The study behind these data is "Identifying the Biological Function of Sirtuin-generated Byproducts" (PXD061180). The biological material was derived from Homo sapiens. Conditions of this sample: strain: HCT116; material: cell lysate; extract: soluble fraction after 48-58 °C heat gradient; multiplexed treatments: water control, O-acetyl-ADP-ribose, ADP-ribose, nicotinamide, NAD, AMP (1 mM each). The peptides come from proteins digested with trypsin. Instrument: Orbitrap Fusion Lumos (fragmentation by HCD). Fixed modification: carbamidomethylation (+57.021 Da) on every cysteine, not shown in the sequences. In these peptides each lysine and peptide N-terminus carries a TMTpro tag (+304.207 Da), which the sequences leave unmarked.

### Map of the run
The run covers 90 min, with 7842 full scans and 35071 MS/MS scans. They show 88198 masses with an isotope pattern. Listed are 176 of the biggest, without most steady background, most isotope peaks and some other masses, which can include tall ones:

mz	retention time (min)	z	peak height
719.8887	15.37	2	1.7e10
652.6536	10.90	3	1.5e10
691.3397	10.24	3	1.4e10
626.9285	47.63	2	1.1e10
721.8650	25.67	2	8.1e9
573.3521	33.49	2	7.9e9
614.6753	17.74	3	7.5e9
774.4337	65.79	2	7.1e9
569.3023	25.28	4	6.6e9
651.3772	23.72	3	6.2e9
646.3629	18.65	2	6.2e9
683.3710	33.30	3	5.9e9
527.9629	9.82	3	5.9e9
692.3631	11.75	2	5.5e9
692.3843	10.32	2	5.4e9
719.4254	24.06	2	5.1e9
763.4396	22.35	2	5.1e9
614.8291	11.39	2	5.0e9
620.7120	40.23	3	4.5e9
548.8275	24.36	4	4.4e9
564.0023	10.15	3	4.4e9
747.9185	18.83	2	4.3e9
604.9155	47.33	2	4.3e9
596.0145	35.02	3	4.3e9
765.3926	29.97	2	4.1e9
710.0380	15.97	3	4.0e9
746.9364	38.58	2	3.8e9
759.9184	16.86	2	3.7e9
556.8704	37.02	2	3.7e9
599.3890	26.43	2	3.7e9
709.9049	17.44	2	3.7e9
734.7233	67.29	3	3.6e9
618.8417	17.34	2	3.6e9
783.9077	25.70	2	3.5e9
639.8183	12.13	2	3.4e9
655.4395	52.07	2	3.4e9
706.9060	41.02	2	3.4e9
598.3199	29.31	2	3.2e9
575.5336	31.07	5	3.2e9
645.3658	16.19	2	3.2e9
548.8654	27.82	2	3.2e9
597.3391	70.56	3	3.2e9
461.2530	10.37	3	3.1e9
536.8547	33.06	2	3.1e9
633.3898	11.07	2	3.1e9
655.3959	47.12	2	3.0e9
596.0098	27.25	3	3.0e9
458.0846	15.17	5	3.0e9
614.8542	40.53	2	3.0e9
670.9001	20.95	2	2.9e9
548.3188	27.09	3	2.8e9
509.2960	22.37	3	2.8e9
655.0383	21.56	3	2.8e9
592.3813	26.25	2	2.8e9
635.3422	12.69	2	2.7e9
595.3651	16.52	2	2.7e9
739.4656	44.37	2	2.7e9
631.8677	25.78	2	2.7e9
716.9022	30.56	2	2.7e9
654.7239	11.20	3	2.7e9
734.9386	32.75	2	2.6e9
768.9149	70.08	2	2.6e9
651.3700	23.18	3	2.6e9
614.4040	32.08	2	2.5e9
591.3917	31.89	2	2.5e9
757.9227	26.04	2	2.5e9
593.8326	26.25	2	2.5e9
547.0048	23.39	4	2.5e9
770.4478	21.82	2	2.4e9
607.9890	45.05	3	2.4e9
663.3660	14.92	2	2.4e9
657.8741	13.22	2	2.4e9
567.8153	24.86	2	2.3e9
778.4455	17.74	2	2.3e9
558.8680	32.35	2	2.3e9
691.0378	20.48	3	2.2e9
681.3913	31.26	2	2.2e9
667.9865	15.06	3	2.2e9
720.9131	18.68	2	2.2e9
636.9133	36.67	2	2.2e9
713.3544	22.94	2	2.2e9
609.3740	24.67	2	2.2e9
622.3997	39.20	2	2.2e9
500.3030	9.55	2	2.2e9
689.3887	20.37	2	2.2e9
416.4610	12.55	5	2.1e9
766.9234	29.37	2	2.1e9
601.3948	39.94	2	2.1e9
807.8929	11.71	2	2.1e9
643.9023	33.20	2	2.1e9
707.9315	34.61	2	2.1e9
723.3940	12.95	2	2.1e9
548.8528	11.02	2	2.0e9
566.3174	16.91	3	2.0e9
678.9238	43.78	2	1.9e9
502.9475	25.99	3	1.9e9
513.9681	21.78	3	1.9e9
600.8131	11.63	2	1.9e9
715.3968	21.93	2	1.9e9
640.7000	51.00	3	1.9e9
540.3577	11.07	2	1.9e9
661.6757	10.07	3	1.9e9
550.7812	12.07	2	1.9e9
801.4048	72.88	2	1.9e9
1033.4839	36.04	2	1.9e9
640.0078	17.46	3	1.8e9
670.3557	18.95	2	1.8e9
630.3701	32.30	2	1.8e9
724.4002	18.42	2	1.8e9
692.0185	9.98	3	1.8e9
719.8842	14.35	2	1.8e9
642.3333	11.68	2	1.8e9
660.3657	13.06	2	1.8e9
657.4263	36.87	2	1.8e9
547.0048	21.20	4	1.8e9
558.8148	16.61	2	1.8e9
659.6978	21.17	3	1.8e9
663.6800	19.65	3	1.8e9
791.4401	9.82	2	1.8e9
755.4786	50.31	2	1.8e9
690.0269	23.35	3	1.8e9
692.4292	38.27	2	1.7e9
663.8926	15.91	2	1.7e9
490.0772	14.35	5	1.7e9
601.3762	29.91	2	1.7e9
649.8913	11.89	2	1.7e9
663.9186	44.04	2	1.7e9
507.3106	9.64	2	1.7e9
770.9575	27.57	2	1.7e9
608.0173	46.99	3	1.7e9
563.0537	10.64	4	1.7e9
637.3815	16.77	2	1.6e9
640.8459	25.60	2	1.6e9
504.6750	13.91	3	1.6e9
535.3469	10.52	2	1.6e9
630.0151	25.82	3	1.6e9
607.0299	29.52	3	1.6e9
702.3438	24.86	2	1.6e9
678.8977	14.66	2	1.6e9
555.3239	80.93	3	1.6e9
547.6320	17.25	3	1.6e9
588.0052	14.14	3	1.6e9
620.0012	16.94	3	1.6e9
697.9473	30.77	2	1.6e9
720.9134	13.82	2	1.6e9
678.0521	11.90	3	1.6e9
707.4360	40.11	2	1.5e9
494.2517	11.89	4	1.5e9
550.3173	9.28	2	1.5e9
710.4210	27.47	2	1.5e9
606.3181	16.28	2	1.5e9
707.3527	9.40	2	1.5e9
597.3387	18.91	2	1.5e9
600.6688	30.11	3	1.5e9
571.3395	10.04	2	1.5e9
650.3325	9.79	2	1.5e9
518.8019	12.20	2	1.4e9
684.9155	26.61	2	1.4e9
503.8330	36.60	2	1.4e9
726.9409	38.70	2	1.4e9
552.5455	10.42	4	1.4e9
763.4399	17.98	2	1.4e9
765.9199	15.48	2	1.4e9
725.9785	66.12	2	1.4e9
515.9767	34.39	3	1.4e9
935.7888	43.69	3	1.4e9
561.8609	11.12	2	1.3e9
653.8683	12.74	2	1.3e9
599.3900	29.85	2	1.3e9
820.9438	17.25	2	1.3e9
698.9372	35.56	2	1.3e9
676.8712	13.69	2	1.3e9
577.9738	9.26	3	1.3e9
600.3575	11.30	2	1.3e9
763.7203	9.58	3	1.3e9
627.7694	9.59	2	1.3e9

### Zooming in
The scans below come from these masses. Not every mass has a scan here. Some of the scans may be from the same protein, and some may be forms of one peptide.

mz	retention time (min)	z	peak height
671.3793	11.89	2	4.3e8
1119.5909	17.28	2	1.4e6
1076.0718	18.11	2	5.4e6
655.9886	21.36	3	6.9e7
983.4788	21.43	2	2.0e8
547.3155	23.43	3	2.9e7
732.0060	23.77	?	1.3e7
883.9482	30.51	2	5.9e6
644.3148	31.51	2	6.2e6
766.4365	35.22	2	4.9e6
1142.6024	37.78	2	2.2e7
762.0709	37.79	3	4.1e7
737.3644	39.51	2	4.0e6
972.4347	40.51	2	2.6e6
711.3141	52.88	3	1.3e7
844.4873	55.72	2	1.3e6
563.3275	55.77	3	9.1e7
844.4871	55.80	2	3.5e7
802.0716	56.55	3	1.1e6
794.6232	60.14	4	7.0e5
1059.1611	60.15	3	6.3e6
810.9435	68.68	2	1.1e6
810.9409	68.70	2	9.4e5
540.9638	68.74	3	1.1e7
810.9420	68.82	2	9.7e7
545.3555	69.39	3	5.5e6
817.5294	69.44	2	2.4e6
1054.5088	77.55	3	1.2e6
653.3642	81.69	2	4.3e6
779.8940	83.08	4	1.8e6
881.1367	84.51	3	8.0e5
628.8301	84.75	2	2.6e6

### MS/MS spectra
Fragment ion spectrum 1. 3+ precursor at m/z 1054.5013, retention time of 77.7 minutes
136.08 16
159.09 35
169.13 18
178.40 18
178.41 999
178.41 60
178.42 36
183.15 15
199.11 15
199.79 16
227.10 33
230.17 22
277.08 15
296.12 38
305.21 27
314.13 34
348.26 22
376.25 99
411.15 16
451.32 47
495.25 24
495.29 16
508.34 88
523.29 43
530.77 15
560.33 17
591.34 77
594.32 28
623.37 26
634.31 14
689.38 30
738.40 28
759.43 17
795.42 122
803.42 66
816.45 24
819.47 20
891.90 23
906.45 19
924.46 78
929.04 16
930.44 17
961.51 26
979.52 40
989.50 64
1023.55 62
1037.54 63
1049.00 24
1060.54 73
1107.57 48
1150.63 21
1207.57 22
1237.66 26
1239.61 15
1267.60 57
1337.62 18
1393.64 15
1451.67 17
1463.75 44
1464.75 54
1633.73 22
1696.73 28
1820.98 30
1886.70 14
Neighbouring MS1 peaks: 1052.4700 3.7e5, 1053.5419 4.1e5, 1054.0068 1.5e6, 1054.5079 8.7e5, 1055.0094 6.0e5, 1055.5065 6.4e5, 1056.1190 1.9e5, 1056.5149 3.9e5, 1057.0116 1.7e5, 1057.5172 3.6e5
Interpretation: APSENWAM[+15.9949]EGGMDPESLLEGDDGK with an M+2 precursor (99%)
Peak annotations: 451.32 [y1]; 508.34 [y2]; 623.37 [y3]; 738.40 [y4]; 795.42 [y5]; 924.46 [y6]; 1037.54 [y7]; 1150.63 [y8]; 1237.66 [y9]; 1463.75 [y11]; 376.25 [b1]; 560.33 [b3]; 689.38 [b4]; 803.42 [b5]; 989.50 [b6]; 1060.54 [b7]; 1207.57 [b8]; 1393.64 [b10]; 1696.73 [b13]; 906.45 [y6-H2O]; 348.26 [a1]; 961.51 [a6]; 296.12 [internal PSE-H2O]; 314.13 [internal PSE]; 159.09 [imm W]; 305.21 [whole tag]; 1464.75 [y11 13C]

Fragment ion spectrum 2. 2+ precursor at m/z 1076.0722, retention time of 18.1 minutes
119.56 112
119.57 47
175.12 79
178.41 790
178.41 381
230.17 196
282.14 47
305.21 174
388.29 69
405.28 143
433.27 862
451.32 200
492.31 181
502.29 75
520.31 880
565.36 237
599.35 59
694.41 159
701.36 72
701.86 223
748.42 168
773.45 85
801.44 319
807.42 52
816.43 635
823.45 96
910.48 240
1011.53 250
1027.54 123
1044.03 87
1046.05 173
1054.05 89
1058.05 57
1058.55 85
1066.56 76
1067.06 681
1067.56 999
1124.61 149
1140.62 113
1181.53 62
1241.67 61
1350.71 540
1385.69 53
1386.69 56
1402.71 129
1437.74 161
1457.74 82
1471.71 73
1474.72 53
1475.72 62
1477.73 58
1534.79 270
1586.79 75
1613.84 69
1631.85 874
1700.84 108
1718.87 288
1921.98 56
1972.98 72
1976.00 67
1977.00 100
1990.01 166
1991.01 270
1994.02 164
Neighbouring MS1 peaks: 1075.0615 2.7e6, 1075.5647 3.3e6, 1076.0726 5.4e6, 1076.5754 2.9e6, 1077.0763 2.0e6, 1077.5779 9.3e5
Interpretation: QSPPSPELTSEENK (99%)
Peak annotations: 451.32 [y1]; 565.36 [y2]; 694.41 [y3]; 823.45 [y4]; 910.48 [y5]; 1011.53 [y6]; 1124.61 [y7]; 1350.71 [y9]; 1437.74 [y10]; 1534.79 [y11]; 1631.85 [y12]; 816.43 [y12 2+]; 1718.87 [y13]; 433.27 [b1]; 520.31 [b2]; 801.44 [b5]; 1027.54 [b7]; 1140.62 [b8]; 1241.67 [b9]; 1457.74 [b11]; 1586.79 [b12]; 1700.84 [b13]; 1613.84 [y12-H2O]; 807.42 [y12-H2O 2+]; 502.29 [b2-H2O]; 599.35 [b3-H2O]; 405.28 [a1]; 492.31 [a2]; 773.45 [a5]; 1067.06 [prec-H2O 2+]; 1067.56 [prec-NH3 2+]; 282.14 [internal SPP]; 305.21 [whole tag]

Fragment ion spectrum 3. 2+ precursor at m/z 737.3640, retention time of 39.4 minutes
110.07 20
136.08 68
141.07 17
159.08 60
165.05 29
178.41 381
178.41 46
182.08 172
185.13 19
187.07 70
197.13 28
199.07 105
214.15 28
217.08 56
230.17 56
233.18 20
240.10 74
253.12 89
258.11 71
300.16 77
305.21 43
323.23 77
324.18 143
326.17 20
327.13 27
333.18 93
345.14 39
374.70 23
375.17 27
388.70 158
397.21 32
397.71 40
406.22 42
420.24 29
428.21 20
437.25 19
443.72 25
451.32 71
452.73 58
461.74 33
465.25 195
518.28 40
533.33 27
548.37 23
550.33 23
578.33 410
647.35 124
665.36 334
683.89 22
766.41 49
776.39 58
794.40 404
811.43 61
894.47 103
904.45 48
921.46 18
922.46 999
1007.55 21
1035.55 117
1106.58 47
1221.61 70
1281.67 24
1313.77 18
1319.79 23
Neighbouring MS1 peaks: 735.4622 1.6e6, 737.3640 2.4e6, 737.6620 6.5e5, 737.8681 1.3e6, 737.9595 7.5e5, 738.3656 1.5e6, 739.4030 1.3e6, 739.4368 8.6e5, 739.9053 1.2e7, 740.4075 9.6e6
Interpretation: CLSEQIADAY (99%)
Peak annotations: 182.08 [y1]; 253.12 [y2]; 465.25 [b1]; 578.33 [b2]; 665.36 [b3]; 794.40 [b4]; 922.46 [b5]; 1035.55 [b6]; 1106.58 [b7]; 1221.61 [b8]; 647.35 [b3-H2O]; 776.39 [b4-H2O]; 904.45 [b5-H2O]; 437.25 [a1]; 550.33 [a2]; 766.41 [a4]; 894.47 [a5]; 1007.55 [a6]; 159.08 [internal AD-CO]; 185.13 [internal IA]; 187.07 [internal AD]; 199.07 [internal SE-H2O]; 217.08 [internal SE]; 240.10 [internal EQ-H2O]; 258.11 [internal EQ]; 300.16 [internal IAD]; 327.13 [internal SEQ-H2O]; 345.14 [internal SEQ]; 428.21 [internal QIAD]; 136.08 [imm Y]; 305.21 [whole tag]

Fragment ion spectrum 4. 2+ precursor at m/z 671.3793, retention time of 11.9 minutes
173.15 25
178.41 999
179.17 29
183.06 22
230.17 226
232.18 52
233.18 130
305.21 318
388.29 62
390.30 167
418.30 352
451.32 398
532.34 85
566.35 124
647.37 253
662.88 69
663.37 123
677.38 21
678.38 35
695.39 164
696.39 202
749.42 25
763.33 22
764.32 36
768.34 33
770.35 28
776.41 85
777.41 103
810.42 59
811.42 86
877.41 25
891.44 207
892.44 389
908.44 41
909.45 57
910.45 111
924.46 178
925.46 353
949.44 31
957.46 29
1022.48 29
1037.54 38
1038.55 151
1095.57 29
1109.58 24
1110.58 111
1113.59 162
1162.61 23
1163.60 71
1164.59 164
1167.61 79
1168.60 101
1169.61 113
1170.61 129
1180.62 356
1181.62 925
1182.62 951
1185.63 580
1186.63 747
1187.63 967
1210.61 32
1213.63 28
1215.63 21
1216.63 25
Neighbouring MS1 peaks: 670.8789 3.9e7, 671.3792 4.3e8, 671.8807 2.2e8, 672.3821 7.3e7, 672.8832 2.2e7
Interpretation: LGGDEDK (98%)
Peak annotations: 451.32 [y1]; 566.35 [y2]; 695.39 [y3]; 810.42 [y4]; 924.46 [y6]; 418.30 [b1]; 532.34 [b3]; 647.37 [b4]; 776.41 [b5]; 891.44 [b6]; 677.38 [y3-H2O]; 390.30 [a1]; 305.21 [whole tag]

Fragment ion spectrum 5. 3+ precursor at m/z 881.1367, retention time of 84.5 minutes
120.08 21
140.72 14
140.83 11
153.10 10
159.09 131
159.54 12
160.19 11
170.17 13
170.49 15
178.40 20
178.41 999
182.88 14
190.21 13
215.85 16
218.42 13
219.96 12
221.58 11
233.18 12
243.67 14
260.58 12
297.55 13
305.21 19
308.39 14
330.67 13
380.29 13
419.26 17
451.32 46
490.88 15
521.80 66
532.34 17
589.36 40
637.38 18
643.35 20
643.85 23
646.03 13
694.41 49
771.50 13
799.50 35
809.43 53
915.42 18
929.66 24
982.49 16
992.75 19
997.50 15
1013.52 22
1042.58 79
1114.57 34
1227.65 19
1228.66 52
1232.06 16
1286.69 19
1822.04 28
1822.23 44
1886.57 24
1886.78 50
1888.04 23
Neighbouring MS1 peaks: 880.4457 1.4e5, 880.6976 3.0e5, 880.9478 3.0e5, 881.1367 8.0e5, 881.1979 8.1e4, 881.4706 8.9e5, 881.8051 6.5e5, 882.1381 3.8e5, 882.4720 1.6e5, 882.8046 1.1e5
Interpretation: NLGPINEWWITGFDGGEK (99%)
Peak annotations: 451.32 [y1]; 637.38 [y3]; 694.41 [y4]; 809.43 [y5]; 1013.52 [y7]; 1114.57 [y8]; 1227.65 [y9]; 419.26 [b1]; 532.34 [b2]; 589.36 [b3]; 799.50 [b5]; 1042.58 [b7]; 1228.66 [b8]; 771.50 [a5]; 120.08 [imm F]; 159.09 [imm W]; 305.21 [whole tag]

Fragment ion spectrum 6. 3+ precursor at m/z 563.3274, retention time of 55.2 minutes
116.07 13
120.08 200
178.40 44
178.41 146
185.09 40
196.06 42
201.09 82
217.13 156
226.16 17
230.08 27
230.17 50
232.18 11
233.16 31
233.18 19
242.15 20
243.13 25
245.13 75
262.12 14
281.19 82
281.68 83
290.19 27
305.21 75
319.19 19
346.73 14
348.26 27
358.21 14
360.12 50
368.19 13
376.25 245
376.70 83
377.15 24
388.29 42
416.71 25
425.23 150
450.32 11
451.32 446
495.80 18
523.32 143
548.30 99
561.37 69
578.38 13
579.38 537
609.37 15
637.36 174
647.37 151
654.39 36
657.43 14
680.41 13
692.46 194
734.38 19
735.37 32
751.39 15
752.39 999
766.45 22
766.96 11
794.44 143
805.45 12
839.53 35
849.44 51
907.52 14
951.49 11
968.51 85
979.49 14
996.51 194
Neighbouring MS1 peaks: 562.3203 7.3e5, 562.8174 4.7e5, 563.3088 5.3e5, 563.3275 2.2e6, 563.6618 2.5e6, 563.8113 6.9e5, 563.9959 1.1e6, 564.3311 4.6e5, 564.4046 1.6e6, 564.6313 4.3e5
Interpretation: AFNDPFIQK (99%)
Peak annotations: 451.32 [y1]; 226.16 [y1 2+]; 579.38 [y2]; 290.19 [y2 2+]; 692.46 [y3]; 346.73 [y3 2+]; 839.53 [y4]; 376.25 [b1]; 523.32 [b2]; 637.36 [b3]; 752.39 [b4]; 849.44 [b5]; 996.51 [b6]; 561.37 [y2-H2O]; 281.68 [y2-NH3 2+]; 734.38 [b4-H2O]; 735.37 [b4-NH3]; 979.49 [b6-NH3]; 348.26 [a1]; 609.37 [a3]; 968.51 [a6]; 217.13 [internal PF-CO]; 230.08 [internal ND]; 242.15 [internal IQ]; 245.13 [internal PF]; 262.12 [internal FN]; 358.21 [internal PFI]; 377.15 [internal FND]; 120.08 [imm F]; 305.21 [whole tag]

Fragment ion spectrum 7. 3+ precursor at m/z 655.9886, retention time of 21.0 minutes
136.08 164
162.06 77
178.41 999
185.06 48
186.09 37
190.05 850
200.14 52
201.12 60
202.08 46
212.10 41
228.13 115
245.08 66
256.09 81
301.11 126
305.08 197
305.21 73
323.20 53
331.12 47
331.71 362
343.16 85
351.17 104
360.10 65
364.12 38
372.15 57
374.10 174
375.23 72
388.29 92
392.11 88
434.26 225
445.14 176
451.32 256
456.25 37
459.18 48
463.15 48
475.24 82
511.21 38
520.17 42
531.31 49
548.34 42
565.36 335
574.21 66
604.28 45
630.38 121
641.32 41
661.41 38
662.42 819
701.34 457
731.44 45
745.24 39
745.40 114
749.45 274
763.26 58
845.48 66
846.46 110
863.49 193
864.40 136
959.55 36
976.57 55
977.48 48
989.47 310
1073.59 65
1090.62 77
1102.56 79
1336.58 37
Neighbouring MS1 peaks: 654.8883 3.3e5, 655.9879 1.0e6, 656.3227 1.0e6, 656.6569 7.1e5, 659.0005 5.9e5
Interpretation: EPVDEDLYPEHYR (99%)
Peak annotations: 475.24 [y3]; 604.28 [y4]; 701.34 [y5]; 351.17 [y5 2+]; 864.40 [y6]; 977.48 [y7]; 1336.58 [y10]; 434.26 [b1]; 531.31 [b2]; 630.38 [b3]; 745.40 [b4]; 989.47 [b6]; 1102.56 [b7]; 360.10 [internal DED]; 136.08 [imm Y]; 305.21 [whole tag]

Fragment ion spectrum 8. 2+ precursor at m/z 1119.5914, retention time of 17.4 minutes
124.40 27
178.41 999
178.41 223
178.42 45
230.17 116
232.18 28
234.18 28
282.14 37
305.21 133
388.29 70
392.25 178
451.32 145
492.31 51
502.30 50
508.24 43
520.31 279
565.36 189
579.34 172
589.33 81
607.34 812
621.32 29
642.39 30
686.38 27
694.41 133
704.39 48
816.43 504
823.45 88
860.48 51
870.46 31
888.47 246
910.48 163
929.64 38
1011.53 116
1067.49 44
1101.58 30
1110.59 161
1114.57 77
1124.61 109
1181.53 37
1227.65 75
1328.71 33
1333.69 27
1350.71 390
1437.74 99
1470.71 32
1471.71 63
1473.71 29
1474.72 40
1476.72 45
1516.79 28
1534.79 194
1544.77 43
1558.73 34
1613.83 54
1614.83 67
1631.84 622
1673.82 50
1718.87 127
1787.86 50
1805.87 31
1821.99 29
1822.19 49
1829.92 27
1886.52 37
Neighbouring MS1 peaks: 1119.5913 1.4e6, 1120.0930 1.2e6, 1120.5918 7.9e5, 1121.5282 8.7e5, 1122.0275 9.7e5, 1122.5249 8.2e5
Against scan 2, this peptide measures about 87.04 Da heavier. The peaks in common include scan 2's y6, y7, y9, y10, y11, y12, y12 2+ and y13. Moved by the same mass: that scan's b1 to 520.31 (b2 here), b2 to 607.34 (b3 here), b5 to 888.47 (b6 here), b7 to 1114.57 (b8 here), b8 to 1227.65 (b9 here).
Interpretation: SQSPPSPELTSEENK (99%)
Peak annotations: 451.32 [y1]; 565.36 [y2]; 694.41 [y3]; 823.45 [y4]; 910.48 [y5]; 1011.53 [y6]; 1124.61 [y7]; 1350.71 [y9]; 1437.74 [y10]; 1534.79 [y11]; 1631.84 [y12]; 816.43 [y12 2+]; 1718.87 [y13]; 392.25 [b1]; 520.31 [b2]; 607.34 [b3]; 704.39 [b4]; 888.47 [b6]; 1114.57 [b8]; 1227.65 [b9]; 1328.71 [b10]; 1544.77 [b12]; 1673.82 [b13]; 1787.86 [b14]; 1333.69 [y9-NH3]; 1516.79 [y11-H2O]; 1613.83 [y12-H2O]; 1614.83 [y12-NH3]; 1829.92 [y14-NH3]; 502.30 [b2-H2O]; 589.33 [b3-H2O]; 686.38 [b4-H2O]; 870.46 [b6-H2O]; 492.31 [a2]; 579.34 [a3]; 860.48 [a6]; 1110.59 [prec-H2O 2+]; 282.14 [internal SPP]; 508.24 [internal PPSPE]; 621.32 [internal PPSPEL]; 305.21 [whole tag]

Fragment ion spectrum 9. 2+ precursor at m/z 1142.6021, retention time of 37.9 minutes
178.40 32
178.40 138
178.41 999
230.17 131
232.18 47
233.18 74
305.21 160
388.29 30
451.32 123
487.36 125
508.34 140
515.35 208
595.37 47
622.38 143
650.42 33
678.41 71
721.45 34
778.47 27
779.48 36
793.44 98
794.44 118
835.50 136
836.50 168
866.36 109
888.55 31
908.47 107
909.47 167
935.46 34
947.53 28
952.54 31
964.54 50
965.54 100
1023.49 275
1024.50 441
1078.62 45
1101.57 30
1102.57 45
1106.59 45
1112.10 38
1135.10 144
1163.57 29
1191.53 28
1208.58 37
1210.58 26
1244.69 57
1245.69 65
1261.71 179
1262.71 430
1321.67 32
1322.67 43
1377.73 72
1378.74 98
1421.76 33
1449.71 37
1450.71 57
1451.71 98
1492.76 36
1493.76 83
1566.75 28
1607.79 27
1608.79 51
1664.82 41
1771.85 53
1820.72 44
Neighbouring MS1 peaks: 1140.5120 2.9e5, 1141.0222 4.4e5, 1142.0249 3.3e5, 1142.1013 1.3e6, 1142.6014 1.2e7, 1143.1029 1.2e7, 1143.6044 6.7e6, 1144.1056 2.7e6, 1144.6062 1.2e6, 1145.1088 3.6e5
Interpretation: PIYDDDPSLEGGVNGK (99%)
Peak annotations: 451.32 [y1]; 508.34 [y2]; 622.38 [y3]; 721.45 [y4]; 778.47 [y5]; 835.50 [y6]; 964.54 [y7]; 1261.71 [y10]; 515.35 [b2]; 678.41 [b3]; 793.44 [b4]; 908.47 [b5]; 1023.49 [b6]; 1449.71 [b10]; 487.36 [a2]; 650.42 [a3]; 305.21 [whole tag]; 1450.71 [b10 13C]; 1451.71 [b10 13C2]

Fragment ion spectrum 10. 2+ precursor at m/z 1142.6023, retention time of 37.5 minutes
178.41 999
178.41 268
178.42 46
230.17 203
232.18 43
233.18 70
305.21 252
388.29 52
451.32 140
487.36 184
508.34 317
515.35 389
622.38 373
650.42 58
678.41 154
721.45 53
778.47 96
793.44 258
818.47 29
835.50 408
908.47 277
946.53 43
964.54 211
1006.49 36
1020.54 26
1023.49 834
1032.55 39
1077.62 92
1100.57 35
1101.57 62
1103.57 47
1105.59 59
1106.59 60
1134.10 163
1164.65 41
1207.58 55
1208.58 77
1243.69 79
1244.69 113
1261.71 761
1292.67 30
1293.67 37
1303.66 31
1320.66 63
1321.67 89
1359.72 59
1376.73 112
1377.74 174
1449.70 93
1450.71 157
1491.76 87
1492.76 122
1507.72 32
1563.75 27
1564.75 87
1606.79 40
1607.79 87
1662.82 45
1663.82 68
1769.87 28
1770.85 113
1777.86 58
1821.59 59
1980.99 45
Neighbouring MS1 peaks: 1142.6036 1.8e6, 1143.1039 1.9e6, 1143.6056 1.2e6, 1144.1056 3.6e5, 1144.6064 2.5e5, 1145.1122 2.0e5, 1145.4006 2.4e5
The same precursor as scan 9 and at about the same time. Recurring here: that scan's y1, y2, y3, y4, y5, y6, y7 and y10.
Interpretation: PIYDDDPSLEGGVNGK (99%)
Peak annotations: 451.32 [y1]; 508.34 [y2]; 622.38 [y3]; 721.45 [y4]; 778.47 [y5]; 835.50 [y6]; 964.54 [y7]; 1077.62 [y8]; 1164.65 [y9]; 1261.71 [y10]; 1376.73 [y11]; 1491.76 [y12]; 1606.79 [y13]; 1769.87 [y14]; 515.35 [b2]; 678.41 [b3]; 793.44 [b4]; 908.47 [b5]; 1023.49 [b6]; 1207.58 [b8]; 1320.66 [b9]; 1449.70 [b10]; 1563.75 [b12]; 1662.82 [b13]; 818.47 [y6-NH3]; 946.53 [y7-H2O]; 1243.69 [y10-H2O]; 1244.69 [y10-NH3]; 1359.72 [y11-NH3]; 487.36 [a2]; 650.42 [a3]; 1292.67 [a9]; 1134.10 [prec-NH3 2+]; 305.21 [whole tag]; 1208.58 [b8 13C]; 1293.67 [a9 13C]; 1321.67 [b9 13C]; 1377.74 [y11 13C]; 1450.71 [b10 13C]; 1492.76 [y12 13C]; 1663.82 [b13 13C]

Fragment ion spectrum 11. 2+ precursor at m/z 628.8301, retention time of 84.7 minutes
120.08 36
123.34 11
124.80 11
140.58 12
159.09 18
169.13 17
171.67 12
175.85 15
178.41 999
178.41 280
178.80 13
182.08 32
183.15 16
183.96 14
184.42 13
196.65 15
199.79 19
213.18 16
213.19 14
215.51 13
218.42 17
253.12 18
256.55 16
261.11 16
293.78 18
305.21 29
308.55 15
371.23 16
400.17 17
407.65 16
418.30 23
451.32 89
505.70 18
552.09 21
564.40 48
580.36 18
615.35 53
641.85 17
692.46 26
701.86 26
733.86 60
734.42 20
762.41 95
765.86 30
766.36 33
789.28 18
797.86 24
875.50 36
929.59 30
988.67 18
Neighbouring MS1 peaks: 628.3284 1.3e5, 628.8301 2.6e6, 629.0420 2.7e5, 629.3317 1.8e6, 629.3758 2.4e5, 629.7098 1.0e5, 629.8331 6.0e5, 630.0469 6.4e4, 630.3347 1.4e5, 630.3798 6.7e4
Interpretation: FYFLEAY (55%)
Peak annotations: 182.08 [y1]; 253.12 [y2]; 615.35 [b2]; 762.41 [b3]; 875.50 [b4]; 734.42 [a3]; 120.08 [imm F]; 305.21 [whole tag]

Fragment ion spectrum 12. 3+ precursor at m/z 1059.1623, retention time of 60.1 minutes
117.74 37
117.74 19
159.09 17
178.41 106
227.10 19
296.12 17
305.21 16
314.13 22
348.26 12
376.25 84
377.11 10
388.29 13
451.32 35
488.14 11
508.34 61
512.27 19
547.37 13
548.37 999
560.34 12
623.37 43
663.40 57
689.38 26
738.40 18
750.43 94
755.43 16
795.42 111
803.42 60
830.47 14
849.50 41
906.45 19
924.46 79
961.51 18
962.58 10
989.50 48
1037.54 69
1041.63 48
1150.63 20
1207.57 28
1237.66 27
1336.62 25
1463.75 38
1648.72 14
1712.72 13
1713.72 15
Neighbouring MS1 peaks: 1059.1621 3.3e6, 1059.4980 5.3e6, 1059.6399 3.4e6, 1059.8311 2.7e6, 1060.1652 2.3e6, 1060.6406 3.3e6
Interpretation: APSENWAM[+15.9949]EGGM[+15.9949]DPESLLEGDDGK (99%)
Peak annotations: 451.32 [y1]; 508.34 [y2]; 623.37 [y3]; 738.40 [y4]; 795.42 [y5]; 924.46 [y6]; 1037.54 [y7]; 1150.63 [y8]; 1237.66 [y9]; 1463.75 [y11]; 376.25 [b1]; 560.34 [b3]; 689.38 [b4]; 803.42 [b5]; 989.50 [b6]; 1207.57 [b8]; 1336.62 [b9]; 1712.72 [b13]; 906.45 [y6-H2O]; 1648.72 [b13-CH4SO]; 348.26 [a1]; 961.51 [a6]; 296.12 [internal PSE-H2O]; 314.13 [internal PSE]; 377.11 [internal GGM[+15.9949]D]; 159.09 [imm W]; 305.21 [whole tag]; 1713.72 [b13 13C]

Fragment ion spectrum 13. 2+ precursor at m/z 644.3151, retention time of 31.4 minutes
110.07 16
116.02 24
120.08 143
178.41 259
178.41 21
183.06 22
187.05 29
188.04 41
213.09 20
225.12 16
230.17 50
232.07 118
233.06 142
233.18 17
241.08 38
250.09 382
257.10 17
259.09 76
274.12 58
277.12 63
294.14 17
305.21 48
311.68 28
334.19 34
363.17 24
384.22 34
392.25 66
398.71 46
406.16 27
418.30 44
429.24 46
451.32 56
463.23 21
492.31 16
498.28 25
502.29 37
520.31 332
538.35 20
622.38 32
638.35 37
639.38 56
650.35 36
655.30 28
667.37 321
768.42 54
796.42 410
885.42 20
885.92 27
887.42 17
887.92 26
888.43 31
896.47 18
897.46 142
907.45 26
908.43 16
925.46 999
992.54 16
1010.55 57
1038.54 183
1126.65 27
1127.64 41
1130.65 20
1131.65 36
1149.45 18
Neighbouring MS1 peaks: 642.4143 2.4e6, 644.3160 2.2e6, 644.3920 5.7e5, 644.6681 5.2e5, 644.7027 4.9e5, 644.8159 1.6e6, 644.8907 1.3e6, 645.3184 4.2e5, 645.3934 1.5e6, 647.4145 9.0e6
Interpretation: SQFEELCA (99%)
Peak annotations: 250.09 [y2]; 363.17 [y3]; 392.25 [b1]; 520.31 [b2]; 667.37 [b3]; 796.42 [b4]; 925.46 [b5]; 1038.54 [b6]; 232.07 [y2-H2O]; 502.29 [b2-H2O]; 650.35 [b3-NH3]; 907.45 [b5-H2O]; 908.43 [b5-NH3]; 492.31 [a2]; 639.38 [a3]; 768.42 [a4]; 897.46 [a5]; 1010.55 [a6]; 241.08 [internal EE-H2O]; 259.09 [internal EE]; 274.12 [internal LC]; 277.12 [internal FE]; 406.16 [internal FEE]; 120.08 [imm F]; 305.21 [whole tag]

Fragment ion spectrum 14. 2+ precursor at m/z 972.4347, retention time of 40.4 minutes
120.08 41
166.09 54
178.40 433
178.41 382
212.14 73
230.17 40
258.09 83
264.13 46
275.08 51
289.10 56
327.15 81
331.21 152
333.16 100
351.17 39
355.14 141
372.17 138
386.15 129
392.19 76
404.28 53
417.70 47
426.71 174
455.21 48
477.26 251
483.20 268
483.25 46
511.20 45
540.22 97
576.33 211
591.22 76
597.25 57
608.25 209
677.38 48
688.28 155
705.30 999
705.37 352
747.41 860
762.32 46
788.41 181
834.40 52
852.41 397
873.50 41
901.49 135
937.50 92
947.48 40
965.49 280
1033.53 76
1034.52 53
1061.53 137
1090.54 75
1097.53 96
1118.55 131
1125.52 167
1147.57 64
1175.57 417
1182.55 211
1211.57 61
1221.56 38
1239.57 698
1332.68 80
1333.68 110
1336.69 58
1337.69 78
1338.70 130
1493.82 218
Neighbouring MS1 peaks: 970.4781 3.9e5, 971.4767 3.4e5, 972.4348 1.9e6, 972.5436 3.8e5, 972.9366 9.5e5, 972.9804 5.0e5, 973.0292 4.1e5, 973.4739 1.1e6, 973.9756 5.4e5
Interpretation: GDVEM[+15.9949]LCGGPPCQGF (99%)
Peak annotations: 166.09 [y1]; 351.17 [y3]; 511.20 [y4]; 608.25 [y5]; 705.30 [y6]; 762.32 [y7]; 477.26 [b2]; 576.33 [b3]; 705.37 [b4]; 852.41 [b5]; 965.49 [b6]; 1125.52 [b7]; 1182.55 [b8]; 1239.57 [b9]; 333.16 [y3-H2O]; 591.22 [y5-NH3]; 688.28 [y6-NH3]; 788.41 [b5-CH4SO]; 834.40 [b5-H2O]; 901.49 [b6-CH4SO]; 947.48 [b6-H2O]; 1061.53 [b7-CH4SO]; 1118.55 [b8-CH4SO]; 1175.57 [b9-CH4SO]; 1221.56 [b9-H2O]; 677.38 [a4]; 937.50 [a6]; 1097.53 [a7]; 1211.57 [a9]; 258.09 [internal PC]; 275.08 [internal CGG]; 289.10 [internal CQ]; 355.14 [internal PPC]; 386.15 [internal PCQ]; 483.20 [internal PPCQ]; 540.22 [internal PPCQG]; 120.08 [imm F]

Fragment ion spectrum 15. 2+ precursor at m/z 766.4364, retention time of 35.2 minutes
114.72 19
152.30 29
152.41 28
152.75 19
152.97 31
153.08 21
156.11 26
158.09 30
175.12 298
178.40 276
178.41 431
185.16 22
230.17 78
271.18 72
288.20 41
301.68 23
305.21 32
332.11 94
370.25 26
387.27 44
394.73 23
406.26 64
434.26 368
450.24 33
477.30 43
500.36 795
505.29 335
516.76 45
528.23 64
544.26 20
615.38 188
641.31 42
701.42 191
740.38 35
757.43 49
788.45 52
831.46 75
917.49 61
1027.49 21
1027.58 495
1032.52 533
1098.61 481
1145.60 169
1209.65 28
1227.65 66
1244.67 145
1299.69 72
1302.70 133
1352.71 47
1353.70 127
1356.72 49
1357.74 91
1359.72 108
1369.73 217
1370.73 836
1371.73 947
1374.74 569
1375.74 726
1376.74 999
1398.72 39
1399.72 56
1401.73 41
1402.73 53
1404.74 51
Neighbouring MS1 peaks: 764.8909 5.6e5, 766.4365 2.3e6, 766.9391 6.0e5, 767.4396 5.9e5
Interpretation: EAPVSEDLVIR (99%)
Peak annotations: 175.12 [y1]; 288.20 [y2]; 387.27 [y3]; 500.36 [y4]; 615.38 [y5]; 831.46 [y7]; 1027.58 [y9]; 1098.61 [y10]; 434.26 [b1]; 505.29 [b2]; 701.42 [b4]; 788.45 [b5]; 917.49 [b6]; 1032.52 [b7]; 1145.60 [b8]; 1244.67 [b9]; 158.09 [y1-NH3]; 271.18 [y2-NH3]; 370.25 [y3-NH3]; 406.26 [a1]; 477.30 [a2]; 757.43 [prec-H2O 2+]; 332.11 [internal SED]; 528.23 [internal PVSED]; 641.31 [internal PVSEDL]; 305.21 [whole tag]

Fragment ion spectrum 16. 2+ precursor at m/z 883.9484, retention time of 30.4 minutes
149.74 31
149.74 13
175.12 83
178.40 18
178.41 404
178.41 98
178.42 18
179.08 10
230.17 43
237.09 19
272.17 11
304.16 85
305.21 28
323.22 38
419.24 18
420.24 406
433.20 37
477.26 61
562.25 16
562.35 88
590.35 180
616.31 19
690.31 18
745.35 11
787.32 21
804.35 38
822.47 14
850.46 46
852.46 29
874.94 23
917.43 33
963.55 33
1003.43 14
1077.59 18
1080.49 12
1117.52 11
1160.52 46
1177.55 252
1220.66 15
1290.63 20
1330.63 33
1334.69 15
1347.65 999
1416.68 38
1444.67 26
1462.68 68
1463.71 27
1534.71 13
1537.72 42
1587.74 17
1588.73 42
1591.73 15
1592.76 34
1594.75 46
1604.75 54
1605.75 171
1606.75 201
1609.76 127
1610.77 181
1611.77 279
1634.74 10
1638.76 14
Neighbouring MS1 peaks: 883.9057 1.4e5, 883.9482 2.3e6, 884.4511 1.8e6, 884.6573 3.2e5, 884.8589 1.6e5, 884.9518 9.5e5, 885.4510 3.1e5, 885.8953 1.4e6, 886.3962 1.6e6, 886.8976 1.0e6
Interpretation: N[+0.9840]GIPYLNQEEER (99%)
Peak annotations: 175.12 [y1]; 304.16 [y2]; 433.20 [y3]; 562.25 [y4]; 690.31 [y5]; 804.35 [y6]; 917.43 [y7]; 1080.49 [y8]; 1177.55 [y9]; 1290.63 [y10]; 1347.65 [y11]; 420.24 [b1]; 477.26 [b2]; 590.35 [b3]; 850.46 [b5]; 963.55 [b6]; 1077.59 [b7]; 1334.69 [b9]; 787.32 [y6-NH3]; 1160.52 [y9-NH3]; 1330.63 [y11-NH3]; 562.35 [a3]; 822.47 [a5]; 874.94 [prec-H2O 2+]; 616.31 [internal PYLNQ]; 745.35 [internal PYLNQE]; 305.21 [whole tag]

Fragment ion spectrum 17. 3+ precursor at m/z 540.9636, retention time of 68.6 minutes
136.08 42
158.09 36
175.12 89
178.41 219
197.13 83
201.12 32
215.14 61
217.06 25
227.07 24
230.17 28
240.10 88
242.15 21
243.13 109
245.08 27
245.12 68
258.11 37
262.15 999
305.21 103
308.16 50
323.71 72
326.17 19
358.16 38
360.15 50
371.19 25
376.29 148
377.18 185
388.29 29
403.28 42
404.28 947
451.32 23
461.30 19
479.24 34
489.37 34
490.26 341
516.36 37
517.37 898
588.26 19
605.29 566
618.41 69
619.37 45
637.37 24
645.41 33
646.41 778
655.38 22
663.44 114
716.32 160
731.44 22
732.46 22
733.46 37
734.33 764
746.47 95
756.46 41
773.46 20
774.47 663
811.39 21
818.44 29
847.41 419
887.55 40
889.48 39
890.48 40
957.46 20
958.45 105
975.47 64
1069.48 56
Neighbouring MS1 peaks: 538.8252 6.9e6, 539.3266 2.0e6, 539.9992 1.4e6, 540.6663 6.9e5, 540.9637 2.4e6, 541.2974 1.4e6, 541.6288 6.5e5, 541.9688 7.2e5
Interpretation: VLEQLEDLDSR (99%)
Peak annotations: 175.12 [y1]; 262.15 [y2]; 377.18 [y3]; 490.26 [y4]; 605.29 [y5]; 734.33 [y6]; 847.41 [y7]; 975.47 [y8]; 404.28 [b1]; 517.37 [b2]; 646.41 [b3]; 774.47 [b4]; 887.55 [b5]; 158.09 [y1-NH3]; 245.12 [y2-NH3]; 360.15 [y3-NH3]; 588.26 [y5-NH3]; 716.32 [y6-H2O]; 957.46 [y8-H2O]; 958.45 [y8-NH3]; 479.24 [y8-H2O 2+]; 756.46 [b4-H2O]; 376.29 [a1]; 489.37 [a2]; 618.41 [a3]; 746.47 [a4]; 215.14 [internal LE-CO]; 227.07 [internal ED-H2O]; 240.10 [internal EQ-H2O]; 242.15 [internal QL]; 243.13 [internal LE]; 245.08 [internal ED]; 258.11 [internal EQ]; 358.16 [internal LED]; 371.19 [internal LEQ]; 305.21 [whole tag]

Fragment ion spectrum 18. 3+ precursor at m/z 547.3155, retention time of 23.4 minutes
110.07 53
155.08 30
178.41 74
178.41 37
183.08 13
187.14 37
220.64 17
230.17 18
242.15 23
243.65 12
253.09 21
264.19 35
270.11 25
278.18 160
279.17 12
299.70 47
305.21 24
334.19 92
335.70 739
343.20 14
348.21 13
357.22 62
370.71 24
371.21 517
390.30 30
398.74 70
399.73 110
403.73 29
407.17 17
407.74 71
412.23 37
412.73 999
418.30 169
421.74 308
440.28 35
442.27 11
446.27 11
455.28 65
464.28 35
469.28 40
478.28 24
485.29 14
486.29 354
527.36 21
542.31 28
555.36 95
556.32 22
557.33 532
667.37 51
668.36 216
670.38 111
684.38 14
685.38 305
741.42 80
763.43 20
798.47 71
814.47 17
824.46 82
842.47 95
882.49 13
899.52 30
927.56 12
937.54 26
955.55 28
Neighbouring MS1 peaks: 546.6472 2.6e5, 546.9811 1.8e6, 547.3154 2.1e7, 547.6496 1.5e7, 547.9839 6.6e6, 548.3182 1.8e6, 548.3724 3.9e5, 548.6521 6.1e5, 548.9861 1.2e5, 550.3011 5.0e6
Interpretation: no confident match

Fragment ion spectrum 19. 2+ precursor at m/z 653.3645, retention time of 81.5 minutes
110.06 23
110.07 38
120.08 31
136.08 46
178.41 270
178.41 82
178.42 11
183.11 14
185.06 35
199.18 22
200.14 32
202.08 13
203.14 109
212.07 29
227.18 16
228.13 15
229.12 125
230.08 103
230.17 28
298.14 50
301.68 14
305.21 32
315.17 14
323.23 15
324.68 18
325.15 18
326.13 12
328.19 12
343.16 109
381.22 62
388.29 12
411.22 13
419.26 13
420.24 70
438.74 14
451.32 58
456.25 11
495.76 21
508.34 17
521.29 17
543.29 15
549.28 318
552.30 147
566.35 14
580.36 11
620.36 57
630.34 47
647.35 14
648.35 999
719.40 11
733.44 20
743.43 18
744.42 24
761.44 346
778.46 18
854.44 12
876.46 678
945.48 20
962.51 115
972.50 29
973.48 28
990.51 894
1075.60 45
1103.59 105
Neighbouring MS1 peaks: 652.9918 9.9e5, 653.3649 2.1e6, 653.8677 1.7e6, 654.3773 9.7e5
Interpretation: DEVLDNLLA (99%)
Peak annotations: 203.14 [y2]; 420.24 [b1]; 549.28 [b2]; 648.35 [b3]; 761.44 [b4]; 876.46 [b5]; 990.51 [b6]; 1103.59 [b7]; 630.34 [b3-H2O]; 743.43 [b4-H2O]; 972.50 [b6-H2O]; 973.48 [b6-NH3]; 521.29 [a2]; 620.36 [a3]; 733.44 [a4]; 962.51 [a6]; 1075.60 [a7]; 199.18 [internal LL-CO]; 200.14 [internal NL-CO]; 202.08 [internal DN-CO]; 227.18 [internal LL]; 228.13 [internal NL]; 229.12 [internal EV]; 230.08 [internal DN]; 328.19 [internal VLD]; 343.16 [internal LDN]; 456.25 [internal LDNL]; 305.21 [whole tag]

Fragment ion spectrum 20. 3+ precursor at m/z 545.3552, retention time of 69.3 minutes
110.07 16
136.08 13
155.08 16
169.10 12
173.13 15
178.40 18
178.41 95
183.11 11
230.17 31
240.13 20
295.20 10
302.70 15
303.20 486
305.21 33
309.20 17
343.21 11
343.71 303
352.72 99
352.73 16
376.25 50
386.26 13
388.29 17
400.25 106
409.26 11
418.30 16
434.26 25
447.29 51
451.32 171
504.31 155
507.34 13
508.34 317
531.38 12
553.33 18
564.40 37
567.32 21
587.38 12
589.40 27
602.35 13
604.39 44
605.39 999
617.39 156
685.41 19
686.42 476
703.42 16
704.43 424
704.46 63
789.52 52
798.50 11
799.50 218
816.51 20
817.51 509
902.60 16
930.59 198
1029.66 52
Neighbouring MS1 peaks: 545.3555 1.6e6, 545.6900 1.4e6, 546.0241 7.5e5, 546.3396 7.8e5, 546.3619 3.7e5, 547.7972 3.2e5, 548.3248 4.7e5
Interpretation: AAGISLIVPGK (99%)
Peak annotations: 451.32 [y1]; 508.34 [y2]; 605.39 [y3]; 303.20 [y3 2+]; 704.46 [y4]; 352.73 [y4 2+]; 376.25 [b1]; 447.29 [b2]; 504.31 [b3]; 617.39 [b4]; 704.43 [b5]; 817.51 [b6]; 930.59 [b7]; 1029.66 [b8]; 587.38 [y3-H2O]; 686.42 [b5-H2O]; 799.50 [b6-H2O]; 589.40 [a4]; 789.52 [a6]; 902.60 [a7]; 155.08 [internal PG]; 305.21 [whole tag]

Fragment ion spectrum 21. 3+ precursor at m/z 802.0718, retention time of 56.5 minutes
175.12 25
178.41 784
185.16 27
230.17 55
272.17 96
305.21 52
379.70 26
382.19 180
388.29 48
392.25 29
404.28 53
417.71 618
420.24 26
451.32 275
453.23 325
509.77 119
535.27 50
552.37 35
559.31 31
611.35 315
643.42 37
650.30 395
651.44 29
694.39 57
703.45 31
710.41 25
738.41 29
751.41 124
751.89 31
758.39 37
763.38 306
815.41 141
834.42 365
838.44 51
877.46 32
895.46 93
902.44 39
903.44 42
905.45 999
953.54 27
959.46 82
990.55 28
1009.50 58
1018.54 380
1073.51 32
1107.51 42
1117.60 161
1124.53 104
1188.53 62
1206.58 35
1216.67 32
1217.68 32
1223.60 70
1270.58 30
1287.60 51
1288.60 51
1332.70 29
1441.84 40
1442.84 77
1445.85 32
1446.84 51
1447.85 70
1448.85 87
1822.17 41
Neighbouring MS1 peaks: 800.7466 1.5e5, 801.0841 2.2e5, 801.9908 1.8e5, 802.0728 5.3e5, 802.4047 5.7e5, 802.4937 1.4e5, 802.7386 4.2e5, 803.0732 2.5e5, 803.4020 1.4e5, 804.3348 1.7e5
Interpretation: DDDIAALVVDNGSGM[+15.9949]CK (99%)
Peak annotations: 451.32 [y1]; 611.35 [y2]; 758.39 [y3]; 379.70 [y3 2+]; 815.41 [y4]; 902.44 [y5]; 959.46 [y6]; 1073.51 [y7]; 1188.53 [y8]; 1287.60 [y9]; 420.24 [b1]; 535.27 [b2]; 650.30 [b3]; 763.38 [b4]; 834.42 [b5]; 905.45 [b6]; 1018.54 [b7]; 1117.60 [b8]; 1216.67 [b9]; 694.39 [y3-CH4SO]; 751.41 [y4-CH4SO]; 838.44 [y5-CH4SO]; 895.46 [y6-CH4SO]; 1009.50 [y7-CH4SO]; 1124.53 [y8-CH4SO]; 1223.60 [y9-CH4SO]; 1270.58 [y9-NH3]; 392.25 [a1]; 877.46 [a6]; 990.55 [a7]; 305.21 [whole tag]; 903.44 [y5 13C]; 1217.68 [b9 13C]; 1288.60 [y9 13C]

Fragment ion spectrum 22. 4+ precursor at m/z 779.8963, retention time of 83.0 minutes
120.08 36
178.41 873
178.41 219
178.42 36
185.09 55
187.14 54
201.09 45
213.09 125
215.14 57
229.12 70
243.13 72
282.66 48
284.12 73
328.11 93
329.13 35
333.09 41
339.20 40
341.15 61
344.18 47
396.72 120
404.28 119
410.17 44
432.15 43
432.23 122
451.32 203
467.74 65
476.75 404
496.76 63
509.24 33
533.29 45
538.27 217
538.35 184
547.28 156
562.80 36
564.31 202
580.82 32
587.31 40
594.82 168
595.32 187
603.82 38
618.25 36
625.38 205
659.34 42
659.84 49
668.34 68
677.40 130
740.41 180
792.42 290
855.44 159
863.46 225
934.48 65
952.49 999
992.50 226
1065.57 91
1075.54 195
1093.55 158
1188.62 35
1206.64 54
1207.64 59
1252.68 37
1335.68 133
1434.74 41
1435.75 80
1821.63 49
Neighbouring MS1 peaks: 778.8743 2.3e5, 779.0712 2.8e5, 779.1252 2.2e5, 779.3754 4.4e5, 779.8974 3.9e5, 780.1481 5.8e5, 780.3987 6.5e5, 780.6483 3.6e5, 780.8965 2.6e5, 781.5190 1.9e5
Interpretation: VCIDAETLEVGDCVSVIPDDSSK (99%)
Peak annotations: 451.32 [y1]; 538.35 [y2]; 625.38 [y3]; 740.41 [y4]; 855.44 [y5]; 952.49 [y6]; 476.75 [y6 2+]; 1065.57 [y7]; 533.29 [y7 2+]; 404.28 [b1]; 564.31 [b2]; 677.40 [b3]; 792.42 [b4]; 863.46 [b5]; 992.50 [b6]; 1093.55 [b7]; 1206.64 [b8]; 1335.68 [b9]; 1434.74 [b10]; 934.48 [y6-H2O]; 467.74 [y6-H2O 2+]; 1075.54 [b7-H2O]; 1188.62 [b8-H2O]; 185.09 [internal PD-CO]; 187.14 [internal TL-CO]; 201.09 [internal AE]; 213.09 [internal PD]; 215.14 [internal TL]; 229.12 [internal ID]; 243.13 [internal LE]; 328.11 [internal PDD]; 333.09 [internal GDC]; 344.18 [internal ETL]; 432.15 [internal VGDC]; 1207.64 [b8 13C]

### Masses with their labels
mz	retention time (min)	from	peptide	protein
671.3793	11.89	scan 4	LGGDEDK	RAP1GAP
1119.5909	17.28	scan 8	SQSPPSPELTSEENK	HSPH1
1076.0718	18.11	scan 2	QSPPSPELTSEENK	HSPH1
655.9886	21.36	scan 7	EPVDEDLYPEHYR	DNMT1
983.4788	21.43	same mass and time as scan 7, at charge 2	EPVDEDLYPEHYR	DNMT1
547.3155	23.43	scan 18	unknown	-
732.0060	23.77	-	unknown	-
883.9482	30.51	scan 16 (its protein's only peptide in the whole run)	N[+0.9840]GIPYLNQEEER	PARN (rests on one peptide)
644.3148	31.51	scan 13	SQFEELCA	HSPH1
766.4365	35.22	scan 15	EAPVSEDLVIR	TOR1AIP1
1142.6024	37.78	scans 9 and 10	PIYDDDPSLEGGVNGK	DNMT1
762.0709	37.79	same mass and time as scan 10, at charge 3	PIYDDDPSLEGGVNGK	DNMT1
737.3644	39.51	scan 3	CLSEQIADAY	TOR1AIP1
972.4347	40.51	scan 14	GDVEM[+15.9949]LCGGPPCQGF	DNMT1
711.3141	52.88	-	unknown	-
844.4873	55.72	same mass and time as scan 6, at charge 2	AFNDPFIQK	HSPH1
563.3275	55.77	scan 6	AFNDPFIQK	HSPH1
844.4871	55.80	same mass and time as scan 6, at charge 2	AFNDPFIQK	HSPH1
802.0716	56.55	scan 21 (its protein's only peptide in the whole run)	DDDIAALVVDNGSGM[+15.9949]CK	ACTB (rests on one peptide)
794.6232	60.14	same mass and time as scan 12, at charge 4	APSENWAM[+15.9949]EGGM[+15.9949]DPESLLEGDDGK	DNMT1
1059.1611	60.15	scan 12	APSENWAM[+15.9949]EGGM[+15.9949]DPESLLEGDDGK	DNMT1
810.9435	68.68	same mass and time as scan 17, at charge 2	VLEQLEDLDSR	DNMT1
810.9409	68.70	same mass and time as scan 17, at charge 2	VLEQLEDLDSR	DNMT1
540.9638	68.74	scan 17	VLEQLEDLDSR	DNMT1
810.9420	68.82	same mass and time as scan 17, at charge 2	VLEQLEDLDSR	DNMT1
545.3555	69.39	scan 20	AAGISLIVPGK	RAP1GAP
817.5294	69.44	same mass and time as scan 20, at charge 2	AAGISLIVPGK	RAP1GAP
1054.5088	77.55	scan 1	APSENWAM[+15.9949]EGGMDPESLLEGDDGK with an M+2 precursor	DNMT1
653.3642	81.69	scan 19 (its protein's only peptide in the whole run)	DEVLDNLLA	ATP6V1G1 (rests on one peptide)
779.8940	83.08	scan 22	VCIDAETLEVGDCVSVIPDDSSK	DNMT1
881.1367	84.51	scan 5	NLGPINEWWITGFDGGEK	DNMT1
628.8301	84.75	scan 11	FYFLEAY (uncertain)	DNMT1, if the peptide is right

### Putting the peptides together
- Scans 1, 5, 7, 9, 10, 12, 14, 17 and 22: 7 peptides of DNA (cytosine-5)-methyltransferase 1 (DNMT1, P26358). These scans cover residues 441-474, 750-772, 838-861, 910-920, 962-974 and 1215-1229 of its 1616 residues. Scan 11 may belong here too.
- Scans 2, 6, 8 and 13: 4 peptides of Heat shock protein 105 kDa (HSPH1, Q92598). These scans cover residues 74-82, 304-311 and 552-566 of its 858 residues.
- Scans 3 and 15: 2 peptides of Torsin-1A-interacting protein 1 (TOR1AIP1, Q5JTV8). These scans cover residues 182-192 and 424-433 of its 583 residues.
- Scans 4 and 20: 2 peptides of Rap1 GTPase-activating protein 1 (RAP1GAP, P47736). These scans cover residues 411-417 and 473-483 of its 663 residues.